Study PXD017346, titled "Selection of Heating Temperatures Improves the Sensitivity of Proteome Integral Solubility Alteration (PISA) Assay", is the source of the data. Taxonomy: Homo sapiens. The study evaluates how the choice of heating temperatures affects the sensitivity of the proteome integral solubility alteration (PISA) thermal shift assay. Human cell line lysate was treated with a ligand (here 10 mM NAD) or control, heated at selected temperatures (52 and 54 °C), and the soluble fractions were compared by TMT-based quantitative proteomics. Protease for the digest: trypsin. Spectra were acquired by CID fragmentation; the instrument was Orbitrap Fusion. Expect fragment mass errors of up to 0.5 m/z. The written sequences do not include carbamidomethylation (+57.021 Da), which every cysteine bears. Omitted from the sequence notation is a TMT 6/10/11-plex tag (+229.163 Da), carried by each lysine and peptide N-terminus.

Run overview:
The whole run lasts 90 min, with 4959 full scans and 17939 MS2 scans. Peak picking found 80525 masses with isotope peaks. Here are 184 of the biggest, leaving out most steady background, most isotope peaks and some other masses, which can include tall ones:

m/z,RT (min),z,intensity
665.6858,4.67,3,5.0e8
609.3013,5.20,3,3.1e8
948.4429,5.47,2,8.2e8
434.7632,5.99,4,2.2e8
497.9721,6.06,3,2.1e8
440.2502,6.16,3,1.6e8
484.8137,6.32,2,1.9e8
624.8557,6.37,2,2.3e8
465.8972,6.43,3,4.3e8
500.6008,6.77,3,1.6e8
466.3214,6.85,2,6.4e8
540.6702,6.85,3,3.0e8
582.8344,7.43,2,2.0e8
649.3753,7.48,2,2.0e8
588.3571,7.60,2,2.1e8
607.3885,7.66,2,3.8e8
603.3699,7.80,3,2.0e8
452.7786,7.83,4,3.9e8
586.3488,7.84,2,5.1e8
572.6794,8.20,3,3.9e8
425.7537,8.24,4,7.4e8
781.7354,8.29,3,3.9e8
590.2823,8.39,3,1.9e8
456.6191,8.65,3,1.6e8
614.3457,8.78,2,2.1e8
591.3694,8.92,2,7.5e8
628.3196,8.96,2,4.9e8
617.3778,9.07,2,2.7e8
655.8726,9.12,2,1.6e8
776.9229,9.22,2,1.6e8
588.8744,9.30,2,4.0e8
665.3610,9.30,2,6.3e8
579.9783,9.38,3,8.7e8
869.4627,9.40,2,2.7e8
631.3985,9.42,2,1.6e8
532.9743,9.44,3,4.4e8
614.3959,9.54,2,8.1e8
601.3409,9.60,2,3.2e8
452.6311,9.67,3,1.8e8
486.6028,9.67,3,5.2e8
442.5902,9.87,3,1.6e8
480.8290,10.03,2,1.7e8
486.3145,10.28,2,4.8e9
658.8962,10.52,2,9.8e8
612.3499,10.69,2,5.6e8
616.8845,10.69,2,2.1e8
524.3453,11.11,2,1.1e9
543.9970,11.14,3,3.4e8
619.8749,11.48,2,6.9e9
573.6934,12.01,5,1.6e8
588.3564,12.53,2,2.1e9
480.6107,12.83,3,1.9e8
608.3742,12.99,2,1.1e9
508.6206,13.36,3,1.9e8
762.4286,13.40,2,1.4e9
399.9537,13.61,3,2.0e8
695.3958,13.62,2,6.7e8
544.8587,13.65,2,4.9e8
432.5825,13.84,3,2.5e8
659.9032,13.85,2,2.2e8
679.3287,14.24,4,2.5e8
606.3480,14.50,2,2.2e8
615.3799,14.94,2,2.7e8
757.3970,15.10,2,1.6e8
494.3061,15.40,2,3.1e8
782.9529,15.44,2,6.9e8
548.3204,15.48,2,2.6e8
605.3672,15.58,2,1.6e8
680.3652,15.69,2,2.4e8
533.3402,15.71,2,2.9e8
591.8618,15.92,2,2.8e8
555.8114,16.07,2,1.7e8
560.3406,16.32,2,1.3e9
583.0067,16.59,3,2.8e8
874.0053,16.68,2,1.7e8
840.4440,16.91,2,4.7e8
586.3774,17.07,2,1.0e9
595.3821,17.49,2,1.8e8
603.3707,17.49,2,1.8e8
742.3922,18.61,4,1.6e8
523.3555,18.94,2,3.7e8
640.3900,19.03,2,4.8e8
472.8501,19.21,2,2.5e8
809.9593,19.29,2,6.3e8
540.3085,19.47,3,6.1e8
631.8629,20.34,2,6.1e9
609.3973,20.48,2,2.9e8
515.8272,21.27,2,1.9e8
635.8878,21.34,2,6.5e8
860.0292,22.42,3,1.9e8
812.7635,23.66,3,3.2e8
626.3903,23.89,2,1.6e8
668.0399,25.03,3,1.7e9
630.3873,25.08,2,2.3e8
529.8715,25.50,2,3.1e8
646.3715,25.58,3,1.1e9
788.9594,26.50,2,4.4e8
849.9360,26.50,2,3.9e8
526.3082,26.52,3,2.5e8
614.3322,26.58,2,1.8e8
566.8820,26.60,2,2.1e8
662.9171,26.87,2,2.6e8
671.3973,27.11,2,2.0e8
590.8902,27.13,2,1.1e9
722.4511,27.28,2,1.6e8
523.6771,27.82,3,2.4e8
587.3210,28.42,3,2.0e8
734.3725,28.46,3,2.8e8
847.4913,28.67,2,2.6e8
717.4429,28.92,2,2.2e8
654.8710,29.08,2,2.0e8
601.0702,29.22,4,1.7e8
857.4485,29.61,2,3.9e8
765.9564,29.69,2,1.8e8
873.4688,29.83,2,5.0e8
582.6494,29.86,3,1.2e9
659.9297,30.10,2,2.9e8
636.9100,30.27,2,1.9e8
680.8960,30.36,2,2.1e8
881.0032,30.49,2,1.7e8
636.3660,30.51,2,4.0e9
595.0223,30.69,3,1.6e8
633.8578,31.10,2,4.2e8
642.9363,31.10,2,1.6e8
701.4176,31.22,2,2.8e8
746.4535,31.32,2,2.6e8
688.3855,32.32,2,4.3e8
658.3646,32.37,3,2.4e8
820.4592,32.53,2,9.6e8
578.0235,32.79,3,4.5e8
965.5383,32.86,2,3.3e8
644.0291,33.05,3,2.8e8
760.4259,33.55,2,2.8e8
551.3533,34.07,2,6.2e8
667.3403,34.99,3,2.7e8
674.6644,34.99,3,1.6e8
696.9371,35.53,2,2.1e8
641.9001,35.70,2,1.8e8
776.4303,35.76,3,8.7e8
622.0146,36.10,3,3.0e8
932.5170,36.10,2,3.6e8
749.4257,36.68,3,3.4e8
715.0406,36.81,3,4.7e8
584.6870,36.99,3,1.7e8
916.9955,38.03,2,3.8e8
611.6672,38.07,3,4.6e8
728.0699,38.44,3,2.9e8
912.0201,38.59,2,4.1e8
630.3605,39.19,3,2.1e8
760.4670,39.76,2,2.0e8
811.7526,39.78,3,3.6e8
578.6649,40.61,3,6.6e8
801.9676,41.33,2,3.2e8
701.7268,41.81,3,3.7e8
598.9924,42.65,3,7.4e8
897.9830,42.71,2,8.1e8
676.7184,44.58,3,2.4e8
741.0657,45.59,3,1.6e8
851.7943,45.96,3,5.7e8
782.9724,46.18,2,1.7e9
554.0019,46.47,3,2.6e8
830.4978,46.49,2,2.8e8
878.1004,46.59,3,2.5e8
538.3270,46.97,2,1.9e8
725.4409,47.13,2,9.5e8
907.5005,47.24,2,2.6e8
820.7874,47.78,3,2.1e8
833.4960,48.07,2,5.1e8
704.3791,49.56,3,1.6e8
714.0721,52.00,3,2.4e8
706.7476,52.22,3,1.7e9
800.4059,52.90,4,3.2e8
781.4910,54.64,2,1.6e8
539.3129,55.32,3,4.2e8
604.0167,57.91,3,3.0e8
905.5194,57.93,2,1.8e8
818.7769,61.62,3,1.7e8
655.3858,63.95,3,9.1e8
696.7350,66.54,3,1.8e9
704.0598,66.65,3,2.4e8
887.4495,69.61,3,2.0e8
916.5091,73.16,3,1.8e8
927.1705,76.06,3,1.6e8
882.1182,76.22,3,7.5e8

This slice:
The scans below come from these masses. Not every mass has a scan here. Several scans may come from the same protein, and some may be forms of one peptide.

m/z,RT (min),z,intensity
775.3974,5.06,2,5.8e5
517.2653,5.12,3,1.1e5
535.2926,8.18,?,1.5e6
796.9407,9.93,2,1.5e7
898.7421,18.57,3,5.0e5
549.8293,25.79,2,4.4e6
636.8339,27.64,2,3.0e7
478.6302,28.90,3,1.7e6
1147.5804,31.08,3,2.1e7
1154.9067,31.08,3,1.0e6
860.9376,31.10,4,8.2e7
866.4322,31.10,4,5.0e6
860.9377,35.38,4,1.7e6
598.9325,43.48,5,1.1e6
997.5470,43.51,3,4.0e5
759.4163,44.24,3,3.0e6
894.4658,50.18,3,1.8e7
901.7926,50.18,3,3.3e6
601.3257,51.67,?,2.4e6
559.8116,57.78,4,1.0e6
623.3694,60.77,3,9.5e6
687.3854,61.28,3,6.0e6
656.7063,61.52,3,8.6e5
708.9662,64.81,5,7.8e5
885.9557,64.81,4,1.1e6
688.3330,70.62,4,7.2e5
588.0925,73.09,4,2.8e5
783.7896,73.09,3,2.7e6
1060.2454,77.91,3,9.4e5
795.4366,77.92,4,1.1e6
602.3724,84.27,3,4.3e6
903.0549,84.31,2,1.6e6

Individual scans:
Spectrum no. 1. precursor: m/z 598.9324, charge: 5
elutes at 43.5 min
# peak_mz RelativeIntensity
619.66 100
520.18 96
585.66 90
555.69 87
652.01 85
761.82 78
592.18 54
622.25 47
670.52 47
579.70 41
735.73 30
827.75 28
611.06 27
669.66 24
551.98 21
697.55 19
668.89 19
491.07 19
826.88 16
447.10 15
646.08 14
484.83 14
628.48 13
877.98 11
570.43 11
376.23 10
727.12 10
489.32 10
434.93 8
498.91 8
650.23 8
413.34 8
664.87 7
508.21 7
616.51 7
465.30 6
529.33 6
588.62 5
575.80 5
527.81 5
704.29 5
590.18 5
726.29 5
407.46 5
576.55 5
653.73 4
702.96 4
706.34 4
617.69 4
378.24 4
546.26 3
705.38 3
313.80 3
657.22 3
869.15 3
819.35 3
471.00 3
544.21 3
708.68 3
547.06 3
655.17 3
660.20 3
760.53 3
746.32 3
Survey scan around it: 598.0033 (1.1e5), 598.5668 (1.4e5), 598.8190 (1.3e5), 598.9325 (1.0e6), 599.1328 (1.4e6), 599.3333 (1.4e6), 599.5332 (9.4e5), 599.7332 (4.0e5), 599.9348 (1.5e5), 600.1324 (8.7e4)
Interpretation: LQGEMAHIQVGQMTQAGLLEHLK
Match confidence: 0.99
Protein: Golgin subfamily A member 3 (GOLGA3, Q08378)
Ion assignments:
* 376.23 = y1
* 489.32 = y2
* 434.93 = y5++
* 520.18 = y7++
* 735.73 = y11++
* 585.66 = y14+++
* 498.91 = b7++
* 668.89 = b10++
* 697.55 = b11++
* 761.82 = b12++
* 826.88 = b13++
* 555.69 = b8++ or y8++
* 619.66 = b9++ or y9++

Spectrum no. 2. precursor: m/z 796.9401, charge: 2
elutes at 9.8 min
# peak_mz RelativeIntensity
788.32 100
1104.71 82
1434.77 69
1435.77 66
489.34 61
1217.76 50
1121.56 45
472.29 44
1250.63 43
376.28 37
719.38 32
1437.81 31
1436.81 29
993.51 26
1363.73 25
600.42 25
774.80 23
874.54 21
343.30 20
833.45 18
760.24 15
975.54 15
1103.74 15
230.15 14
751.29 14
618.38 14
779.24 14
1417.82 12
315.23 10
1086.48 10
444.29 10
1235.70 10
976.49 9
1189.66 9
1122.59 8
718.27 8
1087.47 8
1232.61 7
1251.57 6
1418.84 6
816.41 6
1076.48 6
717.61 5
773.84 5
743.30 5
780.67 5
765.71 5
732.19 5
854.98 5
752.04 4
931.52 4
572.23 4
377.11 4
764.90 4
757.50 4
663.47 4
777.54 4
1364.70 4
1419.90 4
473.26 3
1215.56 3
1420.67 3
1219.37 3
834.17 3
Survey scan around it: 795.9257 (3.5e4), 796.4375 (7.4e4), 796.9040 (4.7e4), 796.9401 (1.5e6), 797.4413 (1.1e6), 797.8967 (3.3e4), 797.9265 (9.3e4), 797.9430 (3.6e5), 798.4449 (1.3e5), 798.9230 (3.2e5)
Interpretation: LEQCNTELK
Match confidence: 0.99
Protein: Structural maintenance of chromosomes protein 3 (SMC3, Q9UQE7)
Ion assignments:
* 376.28 = y1
* 489.34 = y2
* 618.38 = y3
* 719.38 = y4
* 833.45 = y5
* 993.51 = y6
* 1121.56 = y7
* 1250.63 = y8
* 343.30 = b1
* 472.29 = b2
* 760.24 = b4
* 874.54 = b5
* 1104.71 = b7
* 1217.76 = b8
* 816.41 = y5-NH3
* 1232.61 = y8-H2O
* 743.30 = b4-NH3
* 1086.48 = b7-H2O
* 315.23 = a1
* 444.29 = a2
* 572.23 = a3
* 1076.48 = a7
* 600.42 = b3 or y3-H2O
* 975.54 = b6 or y6-H2O
* 788.32 = precursor-H2O++
* 377.11 = y1 iso1
* 473.26 = b2 iso1
* 1122.59 = y7 iso1
* 1251.57 = y8 iso1

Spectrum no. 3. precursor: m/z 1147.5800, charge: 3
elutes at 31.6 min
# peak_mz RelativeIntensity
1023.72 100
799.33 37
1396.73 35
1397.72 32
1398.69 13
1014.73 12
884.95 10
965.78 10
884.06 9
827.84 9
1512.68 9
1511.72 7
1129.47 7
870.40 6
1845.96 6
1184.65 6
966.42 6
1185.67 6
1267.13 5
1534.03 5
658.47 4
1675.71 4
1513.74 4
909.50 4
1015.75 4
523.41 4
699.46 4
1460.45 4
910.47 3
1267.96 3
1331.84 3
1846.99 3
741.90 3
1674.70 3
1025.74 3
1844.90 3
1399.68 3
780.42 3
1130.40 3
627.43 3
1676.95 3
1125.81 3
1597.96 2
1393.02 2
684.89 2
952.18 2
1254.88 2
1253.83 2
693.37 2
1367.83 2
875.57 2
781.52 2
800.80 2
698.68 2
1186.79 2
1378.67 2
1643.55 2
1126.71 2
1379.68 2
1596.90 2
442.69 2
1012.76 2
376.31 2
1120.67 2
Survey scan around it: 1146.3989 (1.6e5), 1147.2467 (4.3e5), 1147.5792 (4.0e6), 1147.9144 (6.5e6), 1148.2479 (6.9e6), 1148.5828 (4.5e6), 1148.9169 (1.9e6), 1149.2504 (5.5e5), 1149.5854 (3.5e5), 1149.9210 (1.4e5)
Interpretation: AKPEGALQNNDGLYDPDCDESGLFK
Match confidence: 0.99
Protein: Epithelial cell adhesion molecule (EPCAM, P16422)
Ion assignments:
* 376.31 = y1
* 523.41 = y2
* 693.37 = y4
* 780.42 = y5
* 909.50 = y6
* 1184.65 = y8
* 1396.73 = y10
* 1511.72 = y11
* 1674.70 = y12
* 1844.90 = y14
* 658.47 = b2
* 1012.76 = b6
* 1125.81 = b7
* 1253.83 = b8
* 627.43 = b8++
* 1367.83 = b9
* 1596.90 = b11
* 799.33 = b11++
* 827.84 = b12++
* 884.06 = b13++
* 965.78 = b14++
* 1014.73 = b15-NH3++
* 1126.71 = b7 iso1
* 1397.72 = y10 iso1

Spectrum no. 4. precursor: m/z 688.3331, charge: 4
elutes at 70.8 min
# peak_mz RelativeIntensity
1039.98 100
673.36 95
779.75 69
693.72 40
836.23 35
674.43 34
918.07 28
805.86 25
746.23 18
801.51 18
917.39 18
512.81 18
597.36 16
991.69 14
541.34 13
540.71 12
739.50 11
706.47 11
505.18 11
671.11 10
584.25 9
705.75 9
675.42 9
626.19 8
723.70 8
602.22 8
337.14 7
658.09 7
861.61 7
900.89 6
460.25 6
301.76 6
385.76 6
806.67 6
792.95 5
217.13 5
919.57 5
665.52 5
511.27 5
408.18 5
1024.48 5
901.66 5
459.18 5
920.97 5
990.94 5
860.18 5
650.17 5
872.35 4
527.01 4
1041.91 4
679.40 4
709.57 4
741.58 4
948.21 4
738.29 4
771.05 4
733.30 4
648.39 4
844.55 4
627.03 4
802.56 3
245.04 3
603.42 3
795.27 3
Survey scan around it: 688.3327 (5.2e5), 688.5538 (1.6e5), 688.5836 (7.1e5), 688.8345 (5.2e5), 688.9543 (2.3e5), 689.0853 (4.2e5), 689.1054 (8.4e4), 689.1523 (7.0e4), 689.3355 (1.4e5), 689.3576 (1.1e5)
Interpretation: CDPAPFYLFDEIDQALDAQHR
Match confidence: 0.99
Protein: Structural maintenance of chromosomes protein 3 (SMC3, Q9UQE7)
Ion assignments:
* 511.27 = y4
* 626.19 = y5
* 739.50 = y6
* 648.39 = y11++
* 705.75 = y12++
* 779.75 = y13++
* 836.23 = y14++
* 990.94 = y16++
* 1039.98 = y17++
* 693.72 = y17+++
* 505.18 = b2
* 602.22 = b3
* 673.36 = b4
* 540.71 = b7++
* 597.36 = b8++
* 792.95 = b11++
* 584.25 = b3-H2O or y10++
* 917.39 = b6 or y15++
* 603.42 = b3 iso1
* 627.03 = y5 iso1
* 674.43 = b4 iso1

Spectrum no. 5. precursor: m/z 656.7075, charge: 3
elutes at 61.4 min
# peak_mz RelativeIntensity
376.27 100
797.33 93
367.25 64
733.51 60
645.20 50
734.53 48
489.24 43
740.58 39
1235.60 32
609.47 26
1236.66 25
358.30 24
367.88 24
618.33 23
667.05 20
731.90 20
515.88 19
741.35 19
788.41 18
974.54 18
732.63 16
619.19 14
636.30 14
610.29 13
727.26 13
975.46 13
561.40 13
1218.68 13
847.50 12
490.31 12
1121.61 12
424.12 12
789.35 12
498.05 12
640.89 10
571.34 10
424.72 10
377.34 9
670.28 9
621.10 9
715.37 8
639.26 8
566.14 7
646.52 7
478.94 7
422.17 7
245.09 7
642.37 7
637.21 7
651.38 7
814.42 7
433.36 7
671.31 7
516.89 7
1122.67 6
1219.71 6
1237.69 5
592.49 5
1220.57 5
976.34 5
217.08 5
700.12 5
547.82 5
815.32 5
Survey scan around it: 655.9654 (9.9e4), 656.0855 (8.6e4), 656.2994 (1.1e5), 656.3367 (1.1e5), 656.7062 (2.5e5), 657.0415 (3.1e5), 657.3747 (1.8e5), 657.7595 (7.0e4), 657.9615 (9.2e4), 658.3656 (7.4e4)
Interpretation: LLDVGSCFNPFLK
Match confidence: 0.99
Protein: S-adenosylmethionine sensor upstream of mTORC1 (SAMTOR, Q1RMZ1)
Ion assignments:
* 376.27 = y1
* 489.24 = y2
* 245.09 = y2++
* 636.30 = y3
* 733.51 = y4
* 367.25 = y4++
* 847.50 = y5
* 498.05 = y6++
* 571.34 = b3
* 670.28 = b4
* 727.26 = b5
* 814.42 = b6
* 974.54 = b7
* 1121.61 = b8
* 561.40 = b8++
* 1235.60 = b9
* 667.05 = b10++
* 740.58 = b11++
* 797.33 = b12++
* 358.30 = y1-H2O
* 715.37 = y4-H2O
* 640.89 = y9-H2O++
* 478.94 = b7-H2O++
* 609.47 = b9-H2O++
* 642.37 = a4
* 618.33 = b9++ or y3-H2O
* 377.34 = y1 iso1
* 490.31 = y2 iso1
* 637.21 = y3 iso1
* 975.46 = b7 iso1
* 1122.67 = b8 iso1
* 1236.66 = b9 iso1

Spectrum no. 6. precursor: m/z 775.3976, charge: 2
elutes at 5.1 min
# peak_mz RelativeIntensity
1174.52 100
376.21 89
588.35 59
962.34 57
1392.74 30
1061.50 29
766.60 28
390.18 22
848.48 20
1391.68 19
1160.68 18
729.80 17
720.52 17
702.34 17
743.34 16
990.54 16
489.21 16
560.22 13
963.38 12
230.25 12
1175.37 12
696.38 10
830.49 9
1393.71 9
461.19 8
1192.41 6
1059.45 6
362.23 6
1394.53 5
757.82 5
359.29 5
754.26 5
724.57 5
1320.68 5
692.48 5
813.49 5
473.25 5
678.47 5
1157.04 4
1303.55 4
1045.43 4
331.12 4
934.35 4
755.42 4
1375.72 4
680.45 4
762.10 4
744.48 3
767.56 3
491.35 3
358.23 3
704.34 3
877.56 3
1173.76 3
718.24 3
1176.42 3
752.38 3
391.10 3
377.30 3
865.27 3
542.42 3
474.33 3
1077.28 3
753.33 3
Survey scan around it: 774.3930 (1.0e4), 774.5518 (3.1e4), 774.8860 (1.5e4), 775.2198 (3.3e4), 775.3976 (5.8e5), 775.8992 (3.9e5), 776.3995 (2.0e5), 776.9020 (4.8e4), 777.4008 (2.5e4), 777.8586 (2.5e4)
Interpretation: CVACQNPDK
Match confidence: 0.99
Protein: E3 SUMO-protein ligase RanBP2 (RANBP2, P49792)
Ion assignments:
* 376.21 = y1
* 491.35 = y2
* 588.35 = y3
* 702.34 = y4
* 830.49 = y5
* 990.54 = y6
* 1061.50 = y7
* 1160.68 = y8
* 390.18 = b1
* 489.21 = b2
* 560.22 = b3
* 720.52 = b4
* 848.48 = b5
* 962.34 = b6
* 1059.45 = b7
* 1174.52 = b8
* 358.23 = y1-H2O
* 359.29 = y1-NH3
* 473.25 = y2-H2O
* 813.49 = y5-NH3
* 542.42 = b3-H2O
* 362.23 = a1
* 461.19 = a2
* 934.35 = a6
* 766.60 = precursor-H2O++
* 377.30 = y1 iso1
* 391.10 = b1 iso1
* 963.38 = b6 iso1
* 1175.37 = b8 iso1

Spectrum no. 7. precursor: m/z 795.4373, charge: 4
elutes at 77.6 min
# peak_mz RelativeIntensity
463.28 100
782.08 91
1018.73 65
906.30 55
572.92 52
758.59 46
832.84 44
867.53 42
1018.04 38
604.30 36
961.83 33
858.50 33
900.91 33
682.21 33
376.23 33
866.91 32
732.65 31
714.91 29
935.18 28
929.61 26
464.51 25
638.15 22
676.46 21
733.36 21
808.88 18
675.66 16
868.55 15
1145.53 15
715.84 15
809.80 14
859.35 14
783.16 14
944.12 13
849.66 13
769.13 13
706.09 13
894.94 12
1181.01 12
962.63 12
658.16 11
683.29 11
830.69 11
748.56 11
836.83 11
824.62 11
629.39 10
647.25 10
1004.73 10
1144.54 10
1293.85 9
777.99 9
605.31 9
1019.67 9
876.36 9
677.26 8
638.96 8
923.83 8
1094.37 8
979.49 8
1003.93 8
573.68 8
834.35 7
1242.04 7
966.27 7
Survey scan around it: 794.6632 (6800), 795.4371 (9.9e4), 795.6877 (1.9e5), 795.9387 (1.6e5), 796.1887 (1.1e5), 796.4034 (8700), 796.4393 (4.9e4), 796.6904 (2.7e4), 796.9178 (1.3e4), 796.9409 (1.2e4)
Interpretation: NFIPFMNSLGLVTSNGLPEVENLSK
Match confidence: 0.99
Protein: Retinoblastoma-associated protein (RB1, P06400)
Ion assignments:
* 376.23 = y1
* 463.28 = y2
* 1144.54 = y8
* 572.92 = y8++
* 629.39 = y9++
* 714.91 = y11++
* 758.59 = y12++
* 808.88 = y13++
* 858.50 = y14++
* 604.30 = b3
* 979.49 = b6
* 782.08 = b12++
* 832.84 = b13++
* 876.36 = b14++
* 961.83 = b16++
* 1018.04 = b17++
* 866.91 = b14-H2O++
* 605.31 = b3 iso1

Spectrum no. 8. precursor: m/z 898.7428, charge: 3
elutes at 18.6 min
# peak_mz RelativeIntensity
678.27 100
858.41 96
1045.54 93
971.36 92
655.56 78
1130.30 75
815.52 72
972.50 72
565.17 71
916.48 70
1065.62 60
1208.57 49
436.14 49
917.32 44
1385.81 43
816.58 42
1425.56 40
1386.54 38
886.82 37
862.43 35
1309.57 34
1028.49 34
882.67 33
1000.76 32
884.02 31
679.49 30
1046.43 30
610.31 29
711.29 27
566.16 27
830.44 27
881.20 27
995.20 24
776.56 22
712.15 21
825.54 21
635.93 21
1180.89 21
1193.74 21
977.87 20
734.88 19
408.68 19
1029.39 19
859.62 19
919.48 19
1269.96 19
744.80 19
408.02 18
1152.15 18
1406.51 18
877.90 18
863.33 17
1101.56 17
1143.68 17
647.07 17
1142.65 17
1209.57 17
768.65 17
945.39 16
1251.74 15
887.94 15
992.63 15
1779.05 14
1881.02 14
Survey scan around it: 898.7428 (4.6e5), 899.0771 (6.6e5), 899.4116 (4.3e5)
Interpretation: YGCTFIGNQDTYETHLETCR
Match confidence: 0.99
Protein: E3 ubiquitin-protein ligase TRAF7 (TRAF7, Q6Q0C0)
Ion assignments:
* 436.14 = y3
* 565.17 = y4
* 678.27 = y5
* 815.52 = y6
* 916.48 = y7
* 1045.54 = y8
* 1208.57 = y9
* 1309.57 = y10
* 655.56 = y10++
* 862.43 = y14++
* 992.63 = y16++
* 610.31 = b3
* 711.29 = b4
* 858.41 = b5
* 971.36 = b6
* 1028.49 = b7
* 1142.65 = b8
* 635.93 = b9++
* 1385.81 = b10
* 825.54 = b12++
* 1065.62 = b16++
* 1130.30 = b17++
* 1180.89 = b18++
* 734.88 = b11-H2O++
* 1251.74 = b19-H2O++
* 830.44 = a5
* 566.16 = y4 iso1
* 816.58 = y6 iso1
* 917.32 = y7 iso1
* 972.50 = b6 iso1
* 1029.39 = b7 iso1
* 1046.43 = y8 iso1
* 1209.57 = y9 iso1

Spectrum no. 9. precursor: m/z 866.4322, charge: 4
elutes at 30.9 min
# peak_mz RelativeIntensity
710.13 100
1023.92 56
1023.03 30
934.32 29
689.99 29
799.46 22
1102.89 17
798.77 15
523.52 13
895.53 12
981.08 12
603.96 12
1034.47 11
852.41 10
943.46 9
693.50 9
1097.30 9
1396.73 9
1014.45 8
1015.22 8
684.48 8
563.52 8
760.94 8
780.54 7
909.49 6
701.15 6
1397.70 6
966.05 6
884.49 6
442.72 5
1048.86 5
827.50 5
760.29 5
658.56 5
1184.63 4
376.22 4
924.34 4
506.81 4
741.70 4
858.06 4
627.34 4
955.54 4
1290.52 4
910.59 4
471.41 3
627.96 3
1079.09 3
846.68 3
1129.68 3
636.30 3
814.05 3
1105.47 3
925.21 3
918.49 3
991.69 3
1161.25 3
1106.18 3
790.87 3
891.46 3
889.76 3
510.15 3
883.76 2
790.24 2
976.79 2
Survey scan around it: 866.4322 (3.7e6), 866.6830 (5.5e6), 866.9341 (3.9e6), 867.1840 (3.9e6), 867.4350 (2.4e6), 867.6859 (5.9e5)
Against scan 3, this peptide measures about 21.98 Da heavier. Shared peaks include that scan's b2, b12++, y1, y2, y4, y5, y6 and y8.
Interpretation: AKPEGALQNNDGLYDPDCDESGLFK, carrying a sodium ion in place of a proton (+21.982 Da) at an undetermined site
Match confidence: 0.90
Protein: Epithelial cell adhesion molecule (EPCAM, P16422)
Ion assignments:
* 376.22 = y1
* 523.52 = y2
* 693.50 = y4
* 780.54 = y5
* 909.49 = y6
* 1184.63 = y8
* 710.13 = y10++
* 934.32 = y14++
* 991.69 = y15++
* 1105.47 = y17++
* 658.56 = b2
* 471.41 = b5++
* 563.52 = b7++
* 684.48 = b9++
* 827.50 = b12++
* 1023.03 = b15++
* 891.46 = y6-H2O
* 1014.45 = b15-H2O++ or b15-NH3++
* 910.59 = y6 iso1

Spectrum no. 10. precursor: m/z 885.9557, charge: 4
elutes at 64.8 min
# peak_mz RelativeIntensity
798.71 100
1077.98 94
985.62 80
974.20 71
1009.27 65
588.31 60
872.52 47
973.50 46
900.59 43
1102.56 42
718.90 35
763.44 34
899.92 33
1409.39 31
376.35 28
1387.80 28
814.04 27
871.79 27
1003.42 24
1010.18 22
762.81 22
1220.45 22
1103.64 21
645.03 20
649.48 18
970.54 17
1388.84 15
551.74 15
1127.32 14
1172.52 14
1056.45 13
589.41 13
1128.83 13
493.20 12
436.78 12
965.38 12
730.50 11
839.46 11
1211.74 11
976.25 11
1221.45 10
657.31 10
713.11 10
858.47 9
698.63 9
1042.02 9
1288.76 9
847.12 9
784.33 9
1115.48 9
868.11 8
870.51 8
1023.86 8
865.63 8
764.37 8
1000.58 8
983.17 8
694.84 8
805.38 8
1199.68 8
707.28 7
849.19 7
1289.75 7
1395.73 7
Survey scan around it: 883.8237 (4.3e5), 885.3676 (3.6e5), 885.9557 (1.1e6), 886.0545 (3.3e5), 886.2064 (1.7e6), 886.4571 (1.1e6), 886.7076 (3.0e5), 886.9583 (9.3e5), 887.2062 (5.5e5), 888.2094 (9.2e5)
Interpretation: NEDSQSIVWVHAFPELFLSCLNHPDK
Match confidence: 0.99
Protein: Ataxin-10 (ATXN10, Q9UBB4)
Ion assignments:
* 376.35 = y1
* 839.46 = y5
* 1199.68 = y8
* 730.50 = y10++
* 899.92 = y13++
* 973.50 = y14++
* 649.48 = y14+++
* 1009.27 = y15++
* 1077.98 = y16++
* 718.90 = y16+++
* 1127.32 = y17++
* 1220.45 = y18++
* 814.04 = y18+++
* 847.12 = y19+++
* 1023.86 = y24+++
* 1003.42 = b7
* 1102.56 = b8
* 1288.76 = b9
* 645.03 = b9++
* 1387.80 = b10
* 762.81 = b11++
* 798.71 = b12++
* 871.79 = b13++
* 1042.02 = b16++
* 1115.48 = b17++
* 707.28 = y4-H2O
* 588.31 = y3 or b3
* 657.31 = b4-H2O or y9++
* 1103.64 = b8 iso1
* 1289.75 = b9 iso1
* 1388.84 = b10 iso1

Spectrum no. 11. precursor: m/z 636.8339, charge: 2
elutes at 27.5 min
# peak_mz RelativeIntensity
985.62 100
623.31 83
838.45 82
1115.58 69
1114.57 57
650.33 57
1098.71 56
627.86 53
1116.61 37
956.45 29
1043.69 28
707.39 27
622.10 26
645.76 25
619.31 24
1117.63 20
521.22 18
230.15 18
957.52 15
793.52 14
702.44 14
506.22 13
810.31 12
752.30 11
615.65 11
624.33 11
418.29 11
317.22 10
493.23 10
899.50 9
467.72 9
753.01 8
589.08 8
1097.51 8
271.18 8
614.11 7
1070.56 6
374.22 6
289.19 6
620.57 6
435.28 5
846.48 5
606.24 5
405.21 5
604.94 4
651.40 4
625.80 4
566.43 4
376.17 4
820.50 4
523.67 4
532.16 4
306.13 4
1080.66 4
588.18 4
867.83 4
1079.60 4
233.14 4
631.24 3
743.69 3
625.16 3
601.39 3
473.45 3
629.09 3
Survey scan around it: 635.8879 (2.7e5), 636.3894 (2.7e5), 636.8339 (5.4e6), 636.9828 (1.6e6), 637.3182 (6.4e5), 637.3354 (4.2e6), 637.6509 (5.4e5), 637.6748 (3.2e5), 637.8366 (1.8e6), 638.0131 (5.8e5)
Interpretation: SGFEGMFIR
Match confidence: 0.99
Protein: E3 SUMO-protein ligase RanBP2 (RANBP2, P49792)
Ion assignments:
* 435.28 = y3
* 566.43 = y4
* 623.31 = y5
* 752.30 = y6
* 899.50 = y7
* 956.45 = y8
* 317.22 = b1
* 374.22 = b2
* 521.22 = b3
* 650.33 = b4
* 707.39 = b5
* 838.45 = b6
* 985.62 = b7
* 1098.71 = b8
* 271.18 = y2-NH3
* 418.29 = y3-NH3
* 606.24 = y5-NH3
* 820.50 = b6-H2O
* 1080.66 = b8-H2O
* 289.19 = a1
* 493.23 = a3
* 810.31 = a6
* 1070.56 = a8
* 627.86 = precursor-H2O++
* 624.33 = y5 iso1
* 651.40 = b4 iso1
* 957.52 = y8 iso1

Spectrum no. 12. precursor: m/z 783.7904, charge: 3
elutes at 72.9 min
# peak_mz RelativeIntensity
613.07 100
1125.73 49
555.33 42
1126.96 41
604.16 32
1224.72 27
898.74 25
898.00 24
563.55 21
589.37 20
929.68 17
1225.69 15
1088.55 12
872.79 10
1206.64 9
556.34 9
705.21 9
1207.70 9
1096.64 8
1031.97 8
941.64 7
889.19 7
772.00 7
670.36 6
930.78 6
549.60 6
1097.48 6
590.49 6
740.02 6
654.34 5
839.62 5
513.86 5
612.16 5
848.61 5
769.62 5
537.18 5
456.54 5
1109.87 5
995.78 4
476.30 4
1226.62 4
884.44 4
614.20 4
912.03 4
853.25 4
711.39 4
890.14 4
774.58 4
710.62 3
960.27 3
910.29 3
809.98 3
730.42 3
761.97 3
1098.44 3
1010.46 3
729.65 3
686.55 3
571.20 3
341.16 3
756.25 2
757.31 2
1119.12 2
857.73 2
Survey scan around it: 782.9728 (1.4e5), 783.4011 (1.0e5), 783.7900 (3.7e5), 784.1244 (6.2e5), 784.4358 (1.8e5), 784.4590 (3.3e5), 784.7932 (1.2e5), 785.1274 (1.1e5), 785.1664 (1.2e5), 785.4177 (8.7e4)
Interpretation: FVLPVSGPVPWGTEVPGLIR
Match confidence: 0.99
Protein: Protein OSCP1 (OSCP1, Q8WVF1)
Ion assignments:
* 555.33 = y5
* 654.34 = y6
* 884.44 = y8
* 941.64 = y9
* 1224.72 = y11
* 613.07 = y11++
* 476.30 = b2
* 589.37 = b3
* 686.55 = b4
* 929.68 = b7
* 1125.73 = b9
* 563.55 = b9++
* 705.21 = b11++
* 848.61 = b14++
* 898.00 = b15++
* 1088.55 = b19++
* 1206.64 = y11-H2O
* 604.16 = y11-H2O++
* 872.79 = b6 or y17-NH3++
* 556.34 = y5 iso1
* 590.49 = b3 iso1
* 930.78 = b7 iso1
* 1207.70 = y11-H2O iso1
* 1225.69 = y11 iso1

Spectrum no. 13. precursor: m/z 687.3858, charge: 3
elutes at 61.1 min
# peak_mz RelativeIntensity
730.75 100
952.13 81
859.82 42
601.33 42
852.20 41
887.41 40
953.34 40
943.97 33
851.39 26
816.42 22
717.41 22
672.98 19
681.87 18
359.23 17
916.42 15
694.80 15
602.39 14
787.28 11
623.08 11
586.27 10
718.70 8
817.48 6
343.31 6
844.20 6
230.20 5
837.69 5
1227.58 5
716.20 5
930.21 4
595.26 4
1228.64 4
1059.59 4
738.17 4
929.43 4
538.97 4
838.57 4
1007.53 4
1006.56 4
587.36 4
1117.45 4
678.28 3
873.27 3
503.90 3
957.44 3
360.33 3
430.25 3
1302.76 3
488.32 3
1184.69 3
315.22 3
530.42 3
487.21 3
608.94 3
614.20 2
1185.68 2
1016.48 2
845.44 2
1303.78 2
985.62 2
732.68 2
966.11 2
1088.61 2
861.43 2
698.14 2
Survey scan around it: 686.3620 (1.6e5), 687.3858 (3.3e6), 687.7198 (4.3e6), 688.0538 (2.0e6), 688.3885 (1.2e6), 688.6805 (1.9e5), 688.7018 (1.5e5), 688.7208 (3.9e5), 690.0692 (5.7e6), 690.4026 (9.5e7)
Interpretation: unknown

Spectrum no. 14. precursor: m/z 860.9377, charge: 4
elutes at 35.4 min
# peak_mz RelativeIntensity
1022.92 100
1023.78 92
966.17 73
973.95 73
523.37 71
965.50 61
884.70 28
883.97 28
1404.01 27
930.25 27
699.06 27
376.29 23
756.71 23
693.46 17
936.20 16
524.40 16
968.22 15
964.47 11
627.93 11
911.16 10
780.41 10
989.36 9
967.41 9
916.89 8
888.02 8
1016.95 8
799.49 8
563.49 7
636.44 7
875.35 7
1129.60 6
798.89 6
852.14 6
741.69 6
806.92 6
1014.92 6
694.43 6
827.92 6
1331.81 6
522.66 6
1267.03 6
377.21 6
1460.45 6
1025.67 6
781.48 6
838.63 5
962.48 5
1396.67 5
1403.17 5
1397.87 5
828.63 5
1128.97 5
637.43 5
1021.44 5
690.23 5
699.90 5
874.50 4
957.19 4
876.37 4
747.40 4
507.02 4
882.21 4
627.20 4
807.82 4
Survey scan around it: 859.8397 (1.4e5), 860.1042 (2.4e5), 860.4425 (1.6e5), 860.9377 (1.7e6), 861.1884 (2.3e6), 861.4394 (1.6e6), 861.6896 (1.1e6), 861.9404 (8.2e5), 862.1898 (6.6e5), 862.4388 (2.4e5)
Same neutral mass as scan 3, in a different charge state, but 4 min later. Shared peaks include that scan's b13++, b14++, y1, y2, y4, y5 and y10.
Interpretation: AKPEGALQNNDGLYDPDCDESGLFK
Match confidence: 0.99
Protein: Epithelial cell adhesion molecule (EPCAM, P16422)
Ion assignments:
* 376.29 = y1
* 523.37 = y2
* 636.44 = y3
* 693.46 = y4
* 780.41 = y5
* 1396.67 = y10
* 699.06 = y10++
* 507.02 = b6++
* 563.49 = b7++
* 883.97 = b13++
* 965.50 = b14++
* 1022.92 = b15++
* 1403.17 = b22++
* 377.21 = y1 iso1
* 524.40 = y2 iso1
* 694.43 = y4 iso1
* 781.48 = y5 iso1

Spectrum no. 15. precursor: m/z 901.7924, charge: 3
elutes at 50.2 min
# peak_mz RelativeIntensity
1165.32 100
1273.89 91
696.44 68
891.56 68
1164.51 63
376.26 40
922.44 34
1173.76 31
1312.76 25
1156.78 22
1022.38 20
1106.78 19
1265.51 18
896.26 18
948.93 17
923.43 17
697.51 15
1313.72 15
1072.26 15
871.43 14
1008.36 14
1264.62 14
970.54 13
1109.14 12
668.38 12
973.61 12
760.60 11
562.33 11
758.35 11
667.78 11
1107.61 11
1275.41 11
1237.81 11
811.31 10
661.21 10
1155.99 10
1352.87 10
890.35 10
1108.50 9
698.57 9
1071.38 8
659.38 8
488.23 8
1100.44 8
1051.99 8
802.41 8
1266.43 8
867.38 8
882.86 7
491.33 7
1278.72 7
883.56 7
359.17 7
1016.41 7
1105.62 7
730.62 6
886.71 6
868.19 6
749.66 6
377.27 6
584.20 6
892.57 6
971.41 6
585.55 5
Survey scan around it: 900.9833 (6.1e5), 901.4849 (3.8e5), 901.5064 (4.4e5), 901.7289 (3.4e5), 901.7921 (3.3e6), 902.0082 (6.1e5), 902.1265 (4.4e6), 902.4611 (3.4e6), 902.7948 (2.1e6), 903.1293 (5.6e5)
Interpretation: EENGVLVLNDANFDNFVADK + a sodium ion in place of a proton (+21.982 Da) (site open)
Match confidence: 0.90
Protein: Protein disulfide-isomerase A4 (PDIA4, P13667)
Ion assignments:
* 376.26 = y1
* 491.33 = y2
* 562.33 = y3
* 922.44 = y6
* 696.44 = y10++
* 811.31 = y12++
* 867.38 = y13++
* 973.61 = y15++
* 1051.99 = y17++
* 359.17 = b1
* 488.23 = b2
* 659.38 = b4
* 758.35 = b5
* 871.43 = b6
* 970.54 = b7
* 1312.76 = b10
* 749.66 = b12++
* 891.56 = b14++
* 948.93 = b15++
* 1071.38 = b17++
* 1164.51 = b19++
* 584.20 = b3-H2O
* 377.27 = y1 iso1
* 923.43 = y6 iso1
* 971.41 = b7 iso1
* 1313.72 = b10 iso1

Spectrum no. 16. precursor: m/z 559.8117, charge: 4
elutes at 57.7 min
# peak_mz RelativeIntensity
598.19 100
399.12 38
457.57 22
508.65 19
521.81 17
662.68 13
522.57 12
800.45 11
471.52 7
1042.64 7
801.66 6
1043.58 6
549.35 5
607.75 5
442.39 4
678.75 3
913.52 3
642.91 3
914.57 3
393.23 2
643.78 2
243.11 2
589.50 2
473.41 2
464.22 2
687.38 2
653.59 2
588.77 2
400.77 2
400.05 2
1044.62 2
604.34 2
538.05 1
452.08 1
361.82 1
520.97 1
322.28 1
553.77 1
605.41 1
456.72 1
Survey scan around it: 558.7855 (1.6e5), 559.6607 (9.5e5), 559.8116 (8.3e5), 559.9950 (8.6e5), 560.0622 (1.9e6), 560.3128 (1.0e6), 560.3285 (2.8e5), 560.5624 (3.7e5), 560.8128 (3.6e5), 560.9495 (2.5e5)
Interpretation: FFYLLEPGVPAGT[-18.0106]CPK
Match confidence: 0.85
Protein: Suppressor of tumorigenicity 14 protein (ST14, Q9Y5Y6)
Ion assignments:
* 473.41 = y2
* 471.52 = y7++
* 549.35 = y9++
* 598.19 = y10++
* 662.68 = y11++
* 687.38 = b3
* 800.45 = b4
* 913.52 = b5
* 457.57 = b5++
* 1042.64 = b6
* 521.81 = b6++
* 653.59 = y11-H2O++
* 1043.58 = b6 iso1

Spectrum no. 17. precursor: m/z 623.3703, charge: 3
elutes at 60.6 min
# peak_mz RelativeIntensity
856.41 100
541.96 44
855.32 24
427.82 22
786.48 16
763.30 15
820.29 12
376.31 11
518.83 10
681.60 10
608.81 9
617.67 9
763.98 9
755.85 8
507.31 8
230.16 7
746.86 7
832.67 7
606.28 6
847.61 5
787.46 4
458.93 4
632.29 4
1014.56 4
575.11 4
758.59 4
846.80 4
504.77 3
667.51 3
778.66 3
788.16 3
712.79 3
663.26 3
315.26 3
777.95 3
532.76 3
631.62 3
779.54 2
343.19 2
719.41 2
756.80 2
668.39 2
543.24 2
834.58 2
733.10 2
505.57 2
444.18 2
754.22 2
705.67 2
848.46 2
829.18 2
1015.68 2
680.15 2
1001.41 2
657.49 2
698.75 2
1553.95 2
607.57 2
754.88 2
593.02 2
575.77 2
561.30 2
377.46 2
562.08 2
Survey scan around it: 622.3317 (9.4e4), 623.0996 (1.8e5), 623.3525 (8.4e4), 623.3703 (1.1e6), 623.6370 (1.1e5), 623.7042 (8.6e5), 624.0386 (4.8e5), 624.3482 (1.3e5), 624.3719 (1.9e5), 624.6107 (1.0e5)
Interpretation: ITVNEVELLVMK, carrying a sodium ion in place of a proton (+21.982 Da) at an undetermined site
Match confidence: 0.90
Protein: 26S proteasome non-ATPase regulatory subunit 13 (PSMD13, Q9UNM6)
Ion assignments:
* 376.31 = y1
* 507.31 = y2
* 719.41 = y4
* 832.67 = y5
* 541.96 = y7++
* 663.26 = y9++
* 712.79 = y10++
* 763.30 = y11++
* 343.19 = b1
* 786.48 = b5
* 518.83 = b7++
* 681.60 = b10++
* 746.86 = b11++
* 315.26 = a1
* 617.67 = precursor-H2O+++
* 377.46 = y1 iso1
* 787.46 = b5 iso1

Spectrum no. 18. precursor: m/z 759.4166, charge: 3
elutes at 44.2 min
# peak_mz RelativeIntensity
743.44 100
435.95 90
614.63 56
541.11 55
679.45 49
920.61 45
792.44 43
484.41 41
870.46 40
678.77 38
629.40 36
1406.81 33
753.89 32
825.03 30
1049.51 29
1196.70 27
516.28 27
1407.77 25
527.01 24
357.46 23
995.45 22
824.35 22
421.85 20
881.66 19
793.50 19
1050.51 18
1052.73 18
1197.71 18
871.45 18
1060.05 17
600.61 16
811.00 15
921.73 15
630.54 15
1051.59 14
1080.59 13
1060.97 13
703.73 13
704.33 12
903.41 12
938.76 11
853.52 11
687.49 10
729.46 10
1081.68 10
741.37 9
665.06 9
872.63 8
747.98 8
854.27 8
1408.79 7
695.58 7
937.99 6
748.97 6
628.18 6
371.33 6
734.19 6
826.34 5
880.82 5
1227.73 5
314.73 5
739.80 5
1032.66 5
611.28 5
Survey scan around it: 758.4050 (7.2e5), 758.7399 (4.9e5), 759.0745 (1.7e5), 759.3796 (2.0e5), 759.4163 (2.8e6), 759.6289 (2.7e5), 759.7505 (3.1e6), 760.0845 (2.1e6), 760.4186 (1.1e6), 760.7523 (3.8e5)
Interpretation: RQNLEPLFEQYINNLR
Match confidence: 0.99
Protein: Keratin, type II cytoskeletal 6A (KRT6A, P02538) (or a close relative), a common contaminant
Ion assignments:
* 516.28 = y4
* 629.40 = y5
* 792.44 = y6
* 920.61 = y7
* 1049.51 = y8
* 1196.70 = y9
* 1406.81 = y11
* 703.73 = y11++
* 314.73 = b3++
* 741.37 = b4
* 371.33 = b4++
* 870.46 = b5
* 435.95 = b5++
* 484.41 = b6++
* 1080.59 = b7
* 541.11 = b7++
* 1227.73 = b8
* 614.63 = b8++
* 678.77 = b9++
* 824.35 = b11++
* 937.99 = b13++
* 995.45 = b14++
* 903.41 = y7-NH3
* 853.52 = b5-NH3
* 630.54 = y5 iso1
* 793.50 = y6 iso1
* 871.45 = b5 iso1
* 921.73 = y7 iso1
* 1050.51 = y8 iso1
* 1081.68 = b7 iso1
* 1197.71 = y9 iso1
* 1407.77 = y11 iso1

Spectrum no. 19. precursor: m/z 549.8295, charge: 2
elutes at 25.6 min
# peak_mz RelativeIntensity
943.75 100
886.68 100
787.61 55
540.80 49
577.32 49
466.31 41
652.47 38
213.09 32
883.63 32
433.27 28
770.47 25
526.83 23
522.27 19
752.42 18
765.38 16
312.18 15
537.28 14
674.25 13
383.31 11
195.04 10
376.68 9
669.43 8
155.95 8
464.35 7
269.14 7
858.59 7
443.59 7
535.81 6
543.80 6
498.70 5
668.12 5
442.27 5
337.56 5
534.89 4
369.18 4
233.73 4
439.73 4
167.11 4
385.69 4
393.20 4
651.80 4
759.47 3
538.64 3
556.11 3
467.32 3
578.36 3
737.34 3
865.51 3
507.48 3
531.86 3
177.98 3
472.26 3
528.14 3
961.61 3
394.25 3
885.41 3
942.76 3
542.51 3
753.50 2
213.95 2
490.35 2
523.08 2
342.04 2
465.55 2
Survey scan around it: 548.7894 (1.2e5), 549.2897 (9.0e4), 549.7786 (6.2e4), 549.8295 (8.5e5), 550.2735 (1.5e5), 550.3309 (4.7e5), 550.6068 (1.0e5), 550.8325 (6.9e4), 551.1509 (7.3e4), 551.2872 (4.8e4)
Interpretation: YALPLVGH
Match confidence: 0.99
Protein: Protein disulfide-isomerase A4 (PDIA4, P13667)
Ion assignments:
* 155.95 = y1
* 213.09 = y2
* 312.18 = y3
* 522.27 = y5
* 393.20 = b1
* 464.35 = b2
* 577.32 = b3
* 674.25 = b4
* 787.61 = b5
* 886.68 = b6
* 943.75 = b7
* 195.04 = y2-H2O
* 858.59 = a6
* 540.80 = precursor-H2O++
* 523.08 = y5 iso1
* 578.36 = b3 iso1

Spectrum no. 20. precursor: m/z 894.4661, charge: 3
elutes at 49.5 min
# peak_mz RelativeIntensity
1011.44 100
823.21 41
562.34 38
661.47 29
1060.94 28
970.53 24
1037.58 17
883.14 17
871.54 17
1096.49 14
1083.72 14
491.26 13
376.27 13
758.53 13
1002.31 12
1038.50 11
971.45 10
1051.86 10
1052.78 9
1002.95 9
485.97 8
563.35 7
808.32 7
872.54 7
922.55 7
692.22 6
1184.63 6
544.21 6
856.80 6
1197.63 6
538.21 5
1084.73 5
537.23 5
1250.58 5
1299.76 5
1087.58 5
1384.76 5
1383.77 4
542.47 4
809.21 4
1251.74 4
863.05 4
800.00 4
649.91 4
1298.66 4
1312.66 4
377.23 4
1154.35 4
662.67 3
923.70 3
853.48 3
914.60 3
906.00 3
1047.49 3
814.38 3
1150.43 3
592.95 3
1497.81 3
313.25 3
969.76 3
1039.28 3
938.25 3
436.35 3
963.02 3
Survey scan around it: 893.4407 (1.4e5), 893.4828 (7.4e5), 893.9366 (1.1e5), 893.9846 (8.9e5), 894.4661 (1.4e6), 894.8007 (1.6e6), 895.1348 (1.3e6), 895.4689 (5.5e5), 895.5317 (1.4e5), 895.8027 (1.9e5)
Against scan 15, the neutral mass is about 21.98 Da lighter. Shared peaks include that scan's b5, b6, b7, b10, y1, y2, y3 and y6. Shifted by that mass, divided by the ion's charge: that scan's y12++ to 800.00.
Interpretation: EENGVLVLNDANFDNFVADK
Match confidence: 0.99
Protein: Protein disulfide-isomerase A4 (PDIA4, P13667)
Ion assignments:
* 376.27 = y1
* 491.26 = y2
* 562.34 = y3
* 661.47 = y4
* 922.55 = y6
* 1037.58 = y7
* 1184.63 = y8
* 592.95 = y8++
* 1298.66 = y9
* 649.91 = y9++
* 800.00 = y12++
* 906.00 = y14++
* 758.53 = b5
* 871.54 = b6
* 970.53 = b7
* 485.97 = b7++
* 1083.72 = b8
* 1197.63 = b9
* 1312.66 = b10
* 1383.77 = b11
* 1497.81 = b12
* 823.21 = b13++
* 1011.44 = b16++
* 1060.94 = b17++
* 1096.49 = b18++
* 853.48 = b6-H2O
* 1002.31 = b16-H2O++
* 377.23 = y1 iso1
* 563.35 = y3 iso1
* 872.54 = b6 iso1
* 923.70 = y6 iso1
* 971.45 = b7 iso1
* 1038.50 = y7 iso1
* 1084.73 = b8 iso1
* 1384.76 = b11 iso1

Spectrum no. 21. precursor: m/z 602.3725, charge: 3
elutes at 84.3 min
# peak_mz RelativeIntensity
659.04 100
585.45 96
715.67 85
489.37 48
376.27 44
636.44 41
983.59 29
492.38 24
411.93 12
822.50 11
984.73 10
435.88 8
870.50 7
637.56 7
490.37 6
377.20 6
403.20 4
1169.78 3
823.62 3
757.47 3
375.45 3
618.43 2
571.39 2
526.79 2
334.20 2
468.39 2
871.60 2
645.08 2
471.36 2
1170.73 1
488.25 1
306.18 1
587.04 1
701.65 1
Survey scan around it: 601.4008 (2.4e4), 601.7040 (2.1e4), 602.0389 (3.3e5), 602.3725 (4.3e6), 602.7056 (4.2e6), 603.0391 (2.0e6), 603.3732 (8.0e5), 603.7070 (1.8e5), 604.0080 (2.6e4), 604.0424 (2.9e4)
Interpretation: GVLEELLWFIK
Match confidence: 0.99
Protein: Thymidylate synthase (TYMS, P04818)
Ion assignments:
* 376.27 = y1
* 489.37 = y2
* 636.44 = y3
* 822.50 = y4
* 411.93 = y4++
* 757.47 = b5
* 870.50 = b6
* 435.88 = b6++
* 983.59 = b7
* 492.38 = b7++
* 1169.78 = b8
* 585.45 = b8++
* 659.04 = b9++
* 715.67 = b10++
* 618.43 = y3-H2O
* 377.20 = y1 iso1
* 490.37 = y2 iso1
* 637.56 = y3 iso1
* 823.62 = y4 iso1
* 871.60 = b6 iso1
* 984.73 = b7 iso1
* 1170.73 = b8 iso1

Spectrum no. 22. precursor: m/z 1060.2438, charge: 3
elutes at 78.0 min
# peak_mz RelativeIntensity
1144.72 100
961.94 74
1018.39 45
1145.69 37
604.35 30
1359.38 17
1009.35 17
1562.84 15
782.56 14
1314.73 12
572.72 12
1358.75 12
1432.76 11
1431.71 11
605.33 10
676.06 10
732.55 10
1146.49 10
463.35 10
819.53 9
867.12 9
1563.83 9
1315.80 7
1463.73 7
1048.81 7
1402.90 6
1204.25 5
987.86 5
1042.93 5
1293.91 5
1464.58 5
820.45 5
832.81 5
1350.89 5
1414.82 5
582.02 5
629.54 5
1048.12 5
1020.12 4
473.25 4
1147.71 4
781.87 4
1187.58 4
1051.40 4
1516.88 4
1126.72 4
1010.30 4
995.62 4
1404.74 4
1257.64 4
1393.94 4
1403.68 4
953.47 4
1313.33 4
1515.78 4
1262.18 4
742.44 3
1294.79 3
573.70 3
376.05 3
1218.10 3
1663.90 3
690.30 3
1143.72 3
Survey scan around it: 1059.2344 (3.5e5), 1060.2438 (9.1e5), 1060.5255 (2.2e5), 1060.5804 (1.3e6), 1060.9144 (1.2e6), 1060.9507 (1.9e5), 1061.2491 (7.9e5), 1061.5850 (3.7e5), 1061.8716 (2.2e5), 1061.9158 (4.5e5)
The same neutral mass as scan 7, in a different charge state and at about the same time. The peaks in common include that scan's b3, b12++, b16++, b17++, y2, y8, y8++ and y9++.
Interpretation: NFIPFMNSLGLVTSNGLPEVENLSK
Match confidence: 0.99
Protein: Retinoblastoma-associated protein (RB1, P06400)
Ion assignments:
* 463.35 = y2
* 690.30 = y4
* 819.53 = y5
* 1144.72 = y8
* 572.72 = y8++
* 1257.64 = y9
* 629.54 = y9++
* 1314.73 = y10
* 1515.78 = y12
* 604.35 = b3
* 676.06 = b10++
* 1463.73 = b11
* 732.55 = b11++
* 1562.84 = b12
* 781.87 = b12++
* 1663.90 = b13
* 961.94 = b16++
* 1018.39 = b17++
* 1358.75 = b23++
* 473.25 = b2-H2O
* 867.12 = b14-H2O++
* 1009.35 = b17-H2O++
* 605.33 = b3 iso1
* 1145.69 = y8 iso1
* 1315.80 = y10 iso1
* 1464.58 = b11 iso1
* 1516.88 = y12 iso1
* 1563.83 = b12 iso1

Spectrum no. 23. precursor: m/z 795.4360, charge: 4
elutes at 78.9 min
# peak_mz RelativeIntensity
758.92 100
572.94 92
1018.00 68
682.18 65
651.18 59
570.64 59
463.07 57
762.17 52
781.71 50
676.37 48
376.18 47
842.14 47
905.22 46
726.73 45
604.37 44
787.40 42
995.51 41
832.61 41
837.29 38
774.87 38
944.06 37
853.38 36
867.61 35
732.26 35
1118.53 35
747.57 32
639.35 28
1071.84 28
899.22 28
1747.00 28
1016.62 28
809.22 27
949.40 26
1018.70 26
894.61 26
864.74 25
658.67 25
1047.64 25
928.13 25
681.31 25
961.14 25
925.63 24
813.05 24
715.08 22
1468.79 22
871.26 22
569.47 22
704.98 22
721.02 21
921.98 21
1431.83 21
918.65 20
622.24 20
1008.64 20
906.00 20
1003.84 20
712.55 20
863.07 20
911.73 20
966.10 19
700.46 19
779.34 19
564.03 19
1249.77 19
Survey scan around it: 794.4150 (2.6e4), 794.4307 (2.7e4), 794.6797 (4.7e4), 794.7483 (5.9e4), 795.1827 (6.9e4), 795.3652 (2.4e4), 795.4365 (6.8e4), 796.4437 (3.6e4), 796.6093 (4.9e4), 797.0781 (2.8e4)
The same precursor as scan 7. Shared peaks include scan 7's b3, b12++, b13++, b17++, y1, y8++, y11++ and y13++.
Interpretation: NFIPFMNSLGLVTSNGLPEVENLSK
Match confidence: 0.90
Protein: Retinoblastoma-associated protein (RB1, P06400)
Ion assignments:
* 376.18 = y1
* 918.65 = y6
* 1047.64 = y7
* 572.94 = y8++
* 715.08 = y11++
* 809.22 = y13++
* 604.37 = b3
* 781.71 = b12++
* 832.61 = b13++
* 1018.00 = b17++
* 463.07 = y2 or a2

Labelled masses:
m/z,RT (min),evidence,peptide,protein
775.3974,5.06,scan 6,CVACQNPDK,RANBP2
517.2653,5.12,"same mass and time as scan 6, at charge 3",CVACQNPDK,RANBP2
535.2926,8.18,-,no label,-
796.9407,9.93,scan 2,LEQCNTELK,SMC3
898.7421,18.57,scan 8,YGCTFIGNQDTYETHLETCR,TRAF7
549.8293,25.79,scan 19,YALPLVGH,PDIA4
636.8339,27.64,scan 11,SGFEGMFIR,RANBP2
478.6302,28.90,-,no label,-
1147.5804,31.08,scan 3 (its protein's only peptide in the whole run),AKPEGALQNNDGLYDPDCDESGLFK,EPCAM (rests on one peptide)
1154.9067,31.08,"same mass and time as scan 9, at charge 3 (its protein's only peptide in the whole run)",AKPEGALQNNDGLYDPDCDESGLFK + a sodium ion in place of a proton (+21.982 Da) (site open),EPCAM (rests on one peptide)
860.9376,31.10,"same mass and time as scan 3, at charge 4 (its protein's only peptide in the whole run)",AKPEGALQNNDGLYDPDCDESGLFK,EPCAM (rests on one peptide)
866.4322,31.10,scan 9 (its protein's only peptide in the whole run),"AKPEGALQNNDGLYDPDCDESGLFK plus a sodium ion in place of a proton (+21.982 Da), site not determined",EPCAM (rests on one peptide)
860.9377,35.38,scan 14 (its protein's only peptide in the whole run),AKPEGALQNNDGLYDPDCDESGLFK,EPCAM (rests on one peptide)
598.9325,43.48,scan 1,LQGEMAHIQVGQMTQAGLLEHLK,GOLGA3
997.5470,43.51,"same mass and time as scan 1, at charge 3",LQGEMAHIQVGQMTQAGLLEHLK,GOLGA3
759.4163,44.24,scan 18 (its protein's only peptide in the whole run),RQNLEPLFEQYINNLR,"KRT6A (or a close relative), a contaminant (rests on one peptide)"
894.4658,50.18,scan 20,EENGVLVLNDANFDNFVADK,PDIA4
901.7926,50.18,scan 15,EENGVLVLNDANFDNFVADK with a sodium ion in place of a proton (+21.982 Da) (unlocalised),PDIA4
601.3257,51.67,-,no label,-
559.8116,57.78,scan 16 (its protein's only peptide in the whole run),FFYLLEPGVPAGT[-18.0106]CPK,ST14 (rests on one peptide)
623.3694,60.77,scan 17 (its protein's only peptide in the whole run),ITVNEVELLVMK with a sodium ion in place of a proton (+21.982 Da); the site is not settled,PSMD13 (rests on one peptide)
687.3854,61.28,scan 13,no label,-
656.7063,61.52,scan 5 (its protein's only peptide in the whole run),LLDVGSCFNPFLK,SAMTOR (rests on one peptide)
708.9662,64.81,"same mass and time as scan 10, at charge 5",NEDSQSIVWVHAFPELFLSCLNHPDK,ATXN10
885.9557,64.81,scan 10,NEDSQSIVWVHAFPELFLSCLNHPDK,ATXN10
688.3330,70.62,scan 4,CDPAPFYLFDEIDQALDAQHR,SMC3
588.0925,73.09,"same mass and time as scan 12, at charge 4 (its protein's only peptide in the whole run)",FVLPVSGPVPWGTEVPGLIR,OSCP1 (rests on one peptide)
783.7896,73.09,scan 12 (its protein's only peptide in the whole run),FVLPVSGPVPWGTEVPGLIR,OSCP1 (rests on one peptide)
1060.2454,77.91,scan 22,NFIPFMNSLGLVTSNGLPEVENLSK,RB1
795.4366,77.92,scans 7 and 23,NFIPFMNSLGLVTSNGLPEVENLSK,RB1
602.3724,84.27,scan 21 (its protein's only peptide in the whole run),GVLEELLWFIK,TYMS (rests on one peptide)
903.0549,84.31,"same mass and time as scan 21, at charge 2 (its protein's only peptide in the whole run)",GVLEELLWFIK,TYMS (rests on one peptide)

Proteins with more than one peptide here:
- Scans 2 and 4: 2 peptides of Structural maintenance of chromosomes protein 3 (SMC3, Q9UQE7). These scans cover residues 969-977 and 1134-1154 of its 1217 residues.
- Scans 6 and 11: 2 peptides of E3 SUMO-protein ligase RanBP2 (RANBP2, P49792). These scans cover residues 1563-1571 and 1773-1781 of its 3224 residues.
- Scans 15, 19 and 20: 2 peptides of Protein disulfide-isomerase A4 (PDIA4, P13667). These scans cover residues 60-79 and 392-399 of its 645 residues.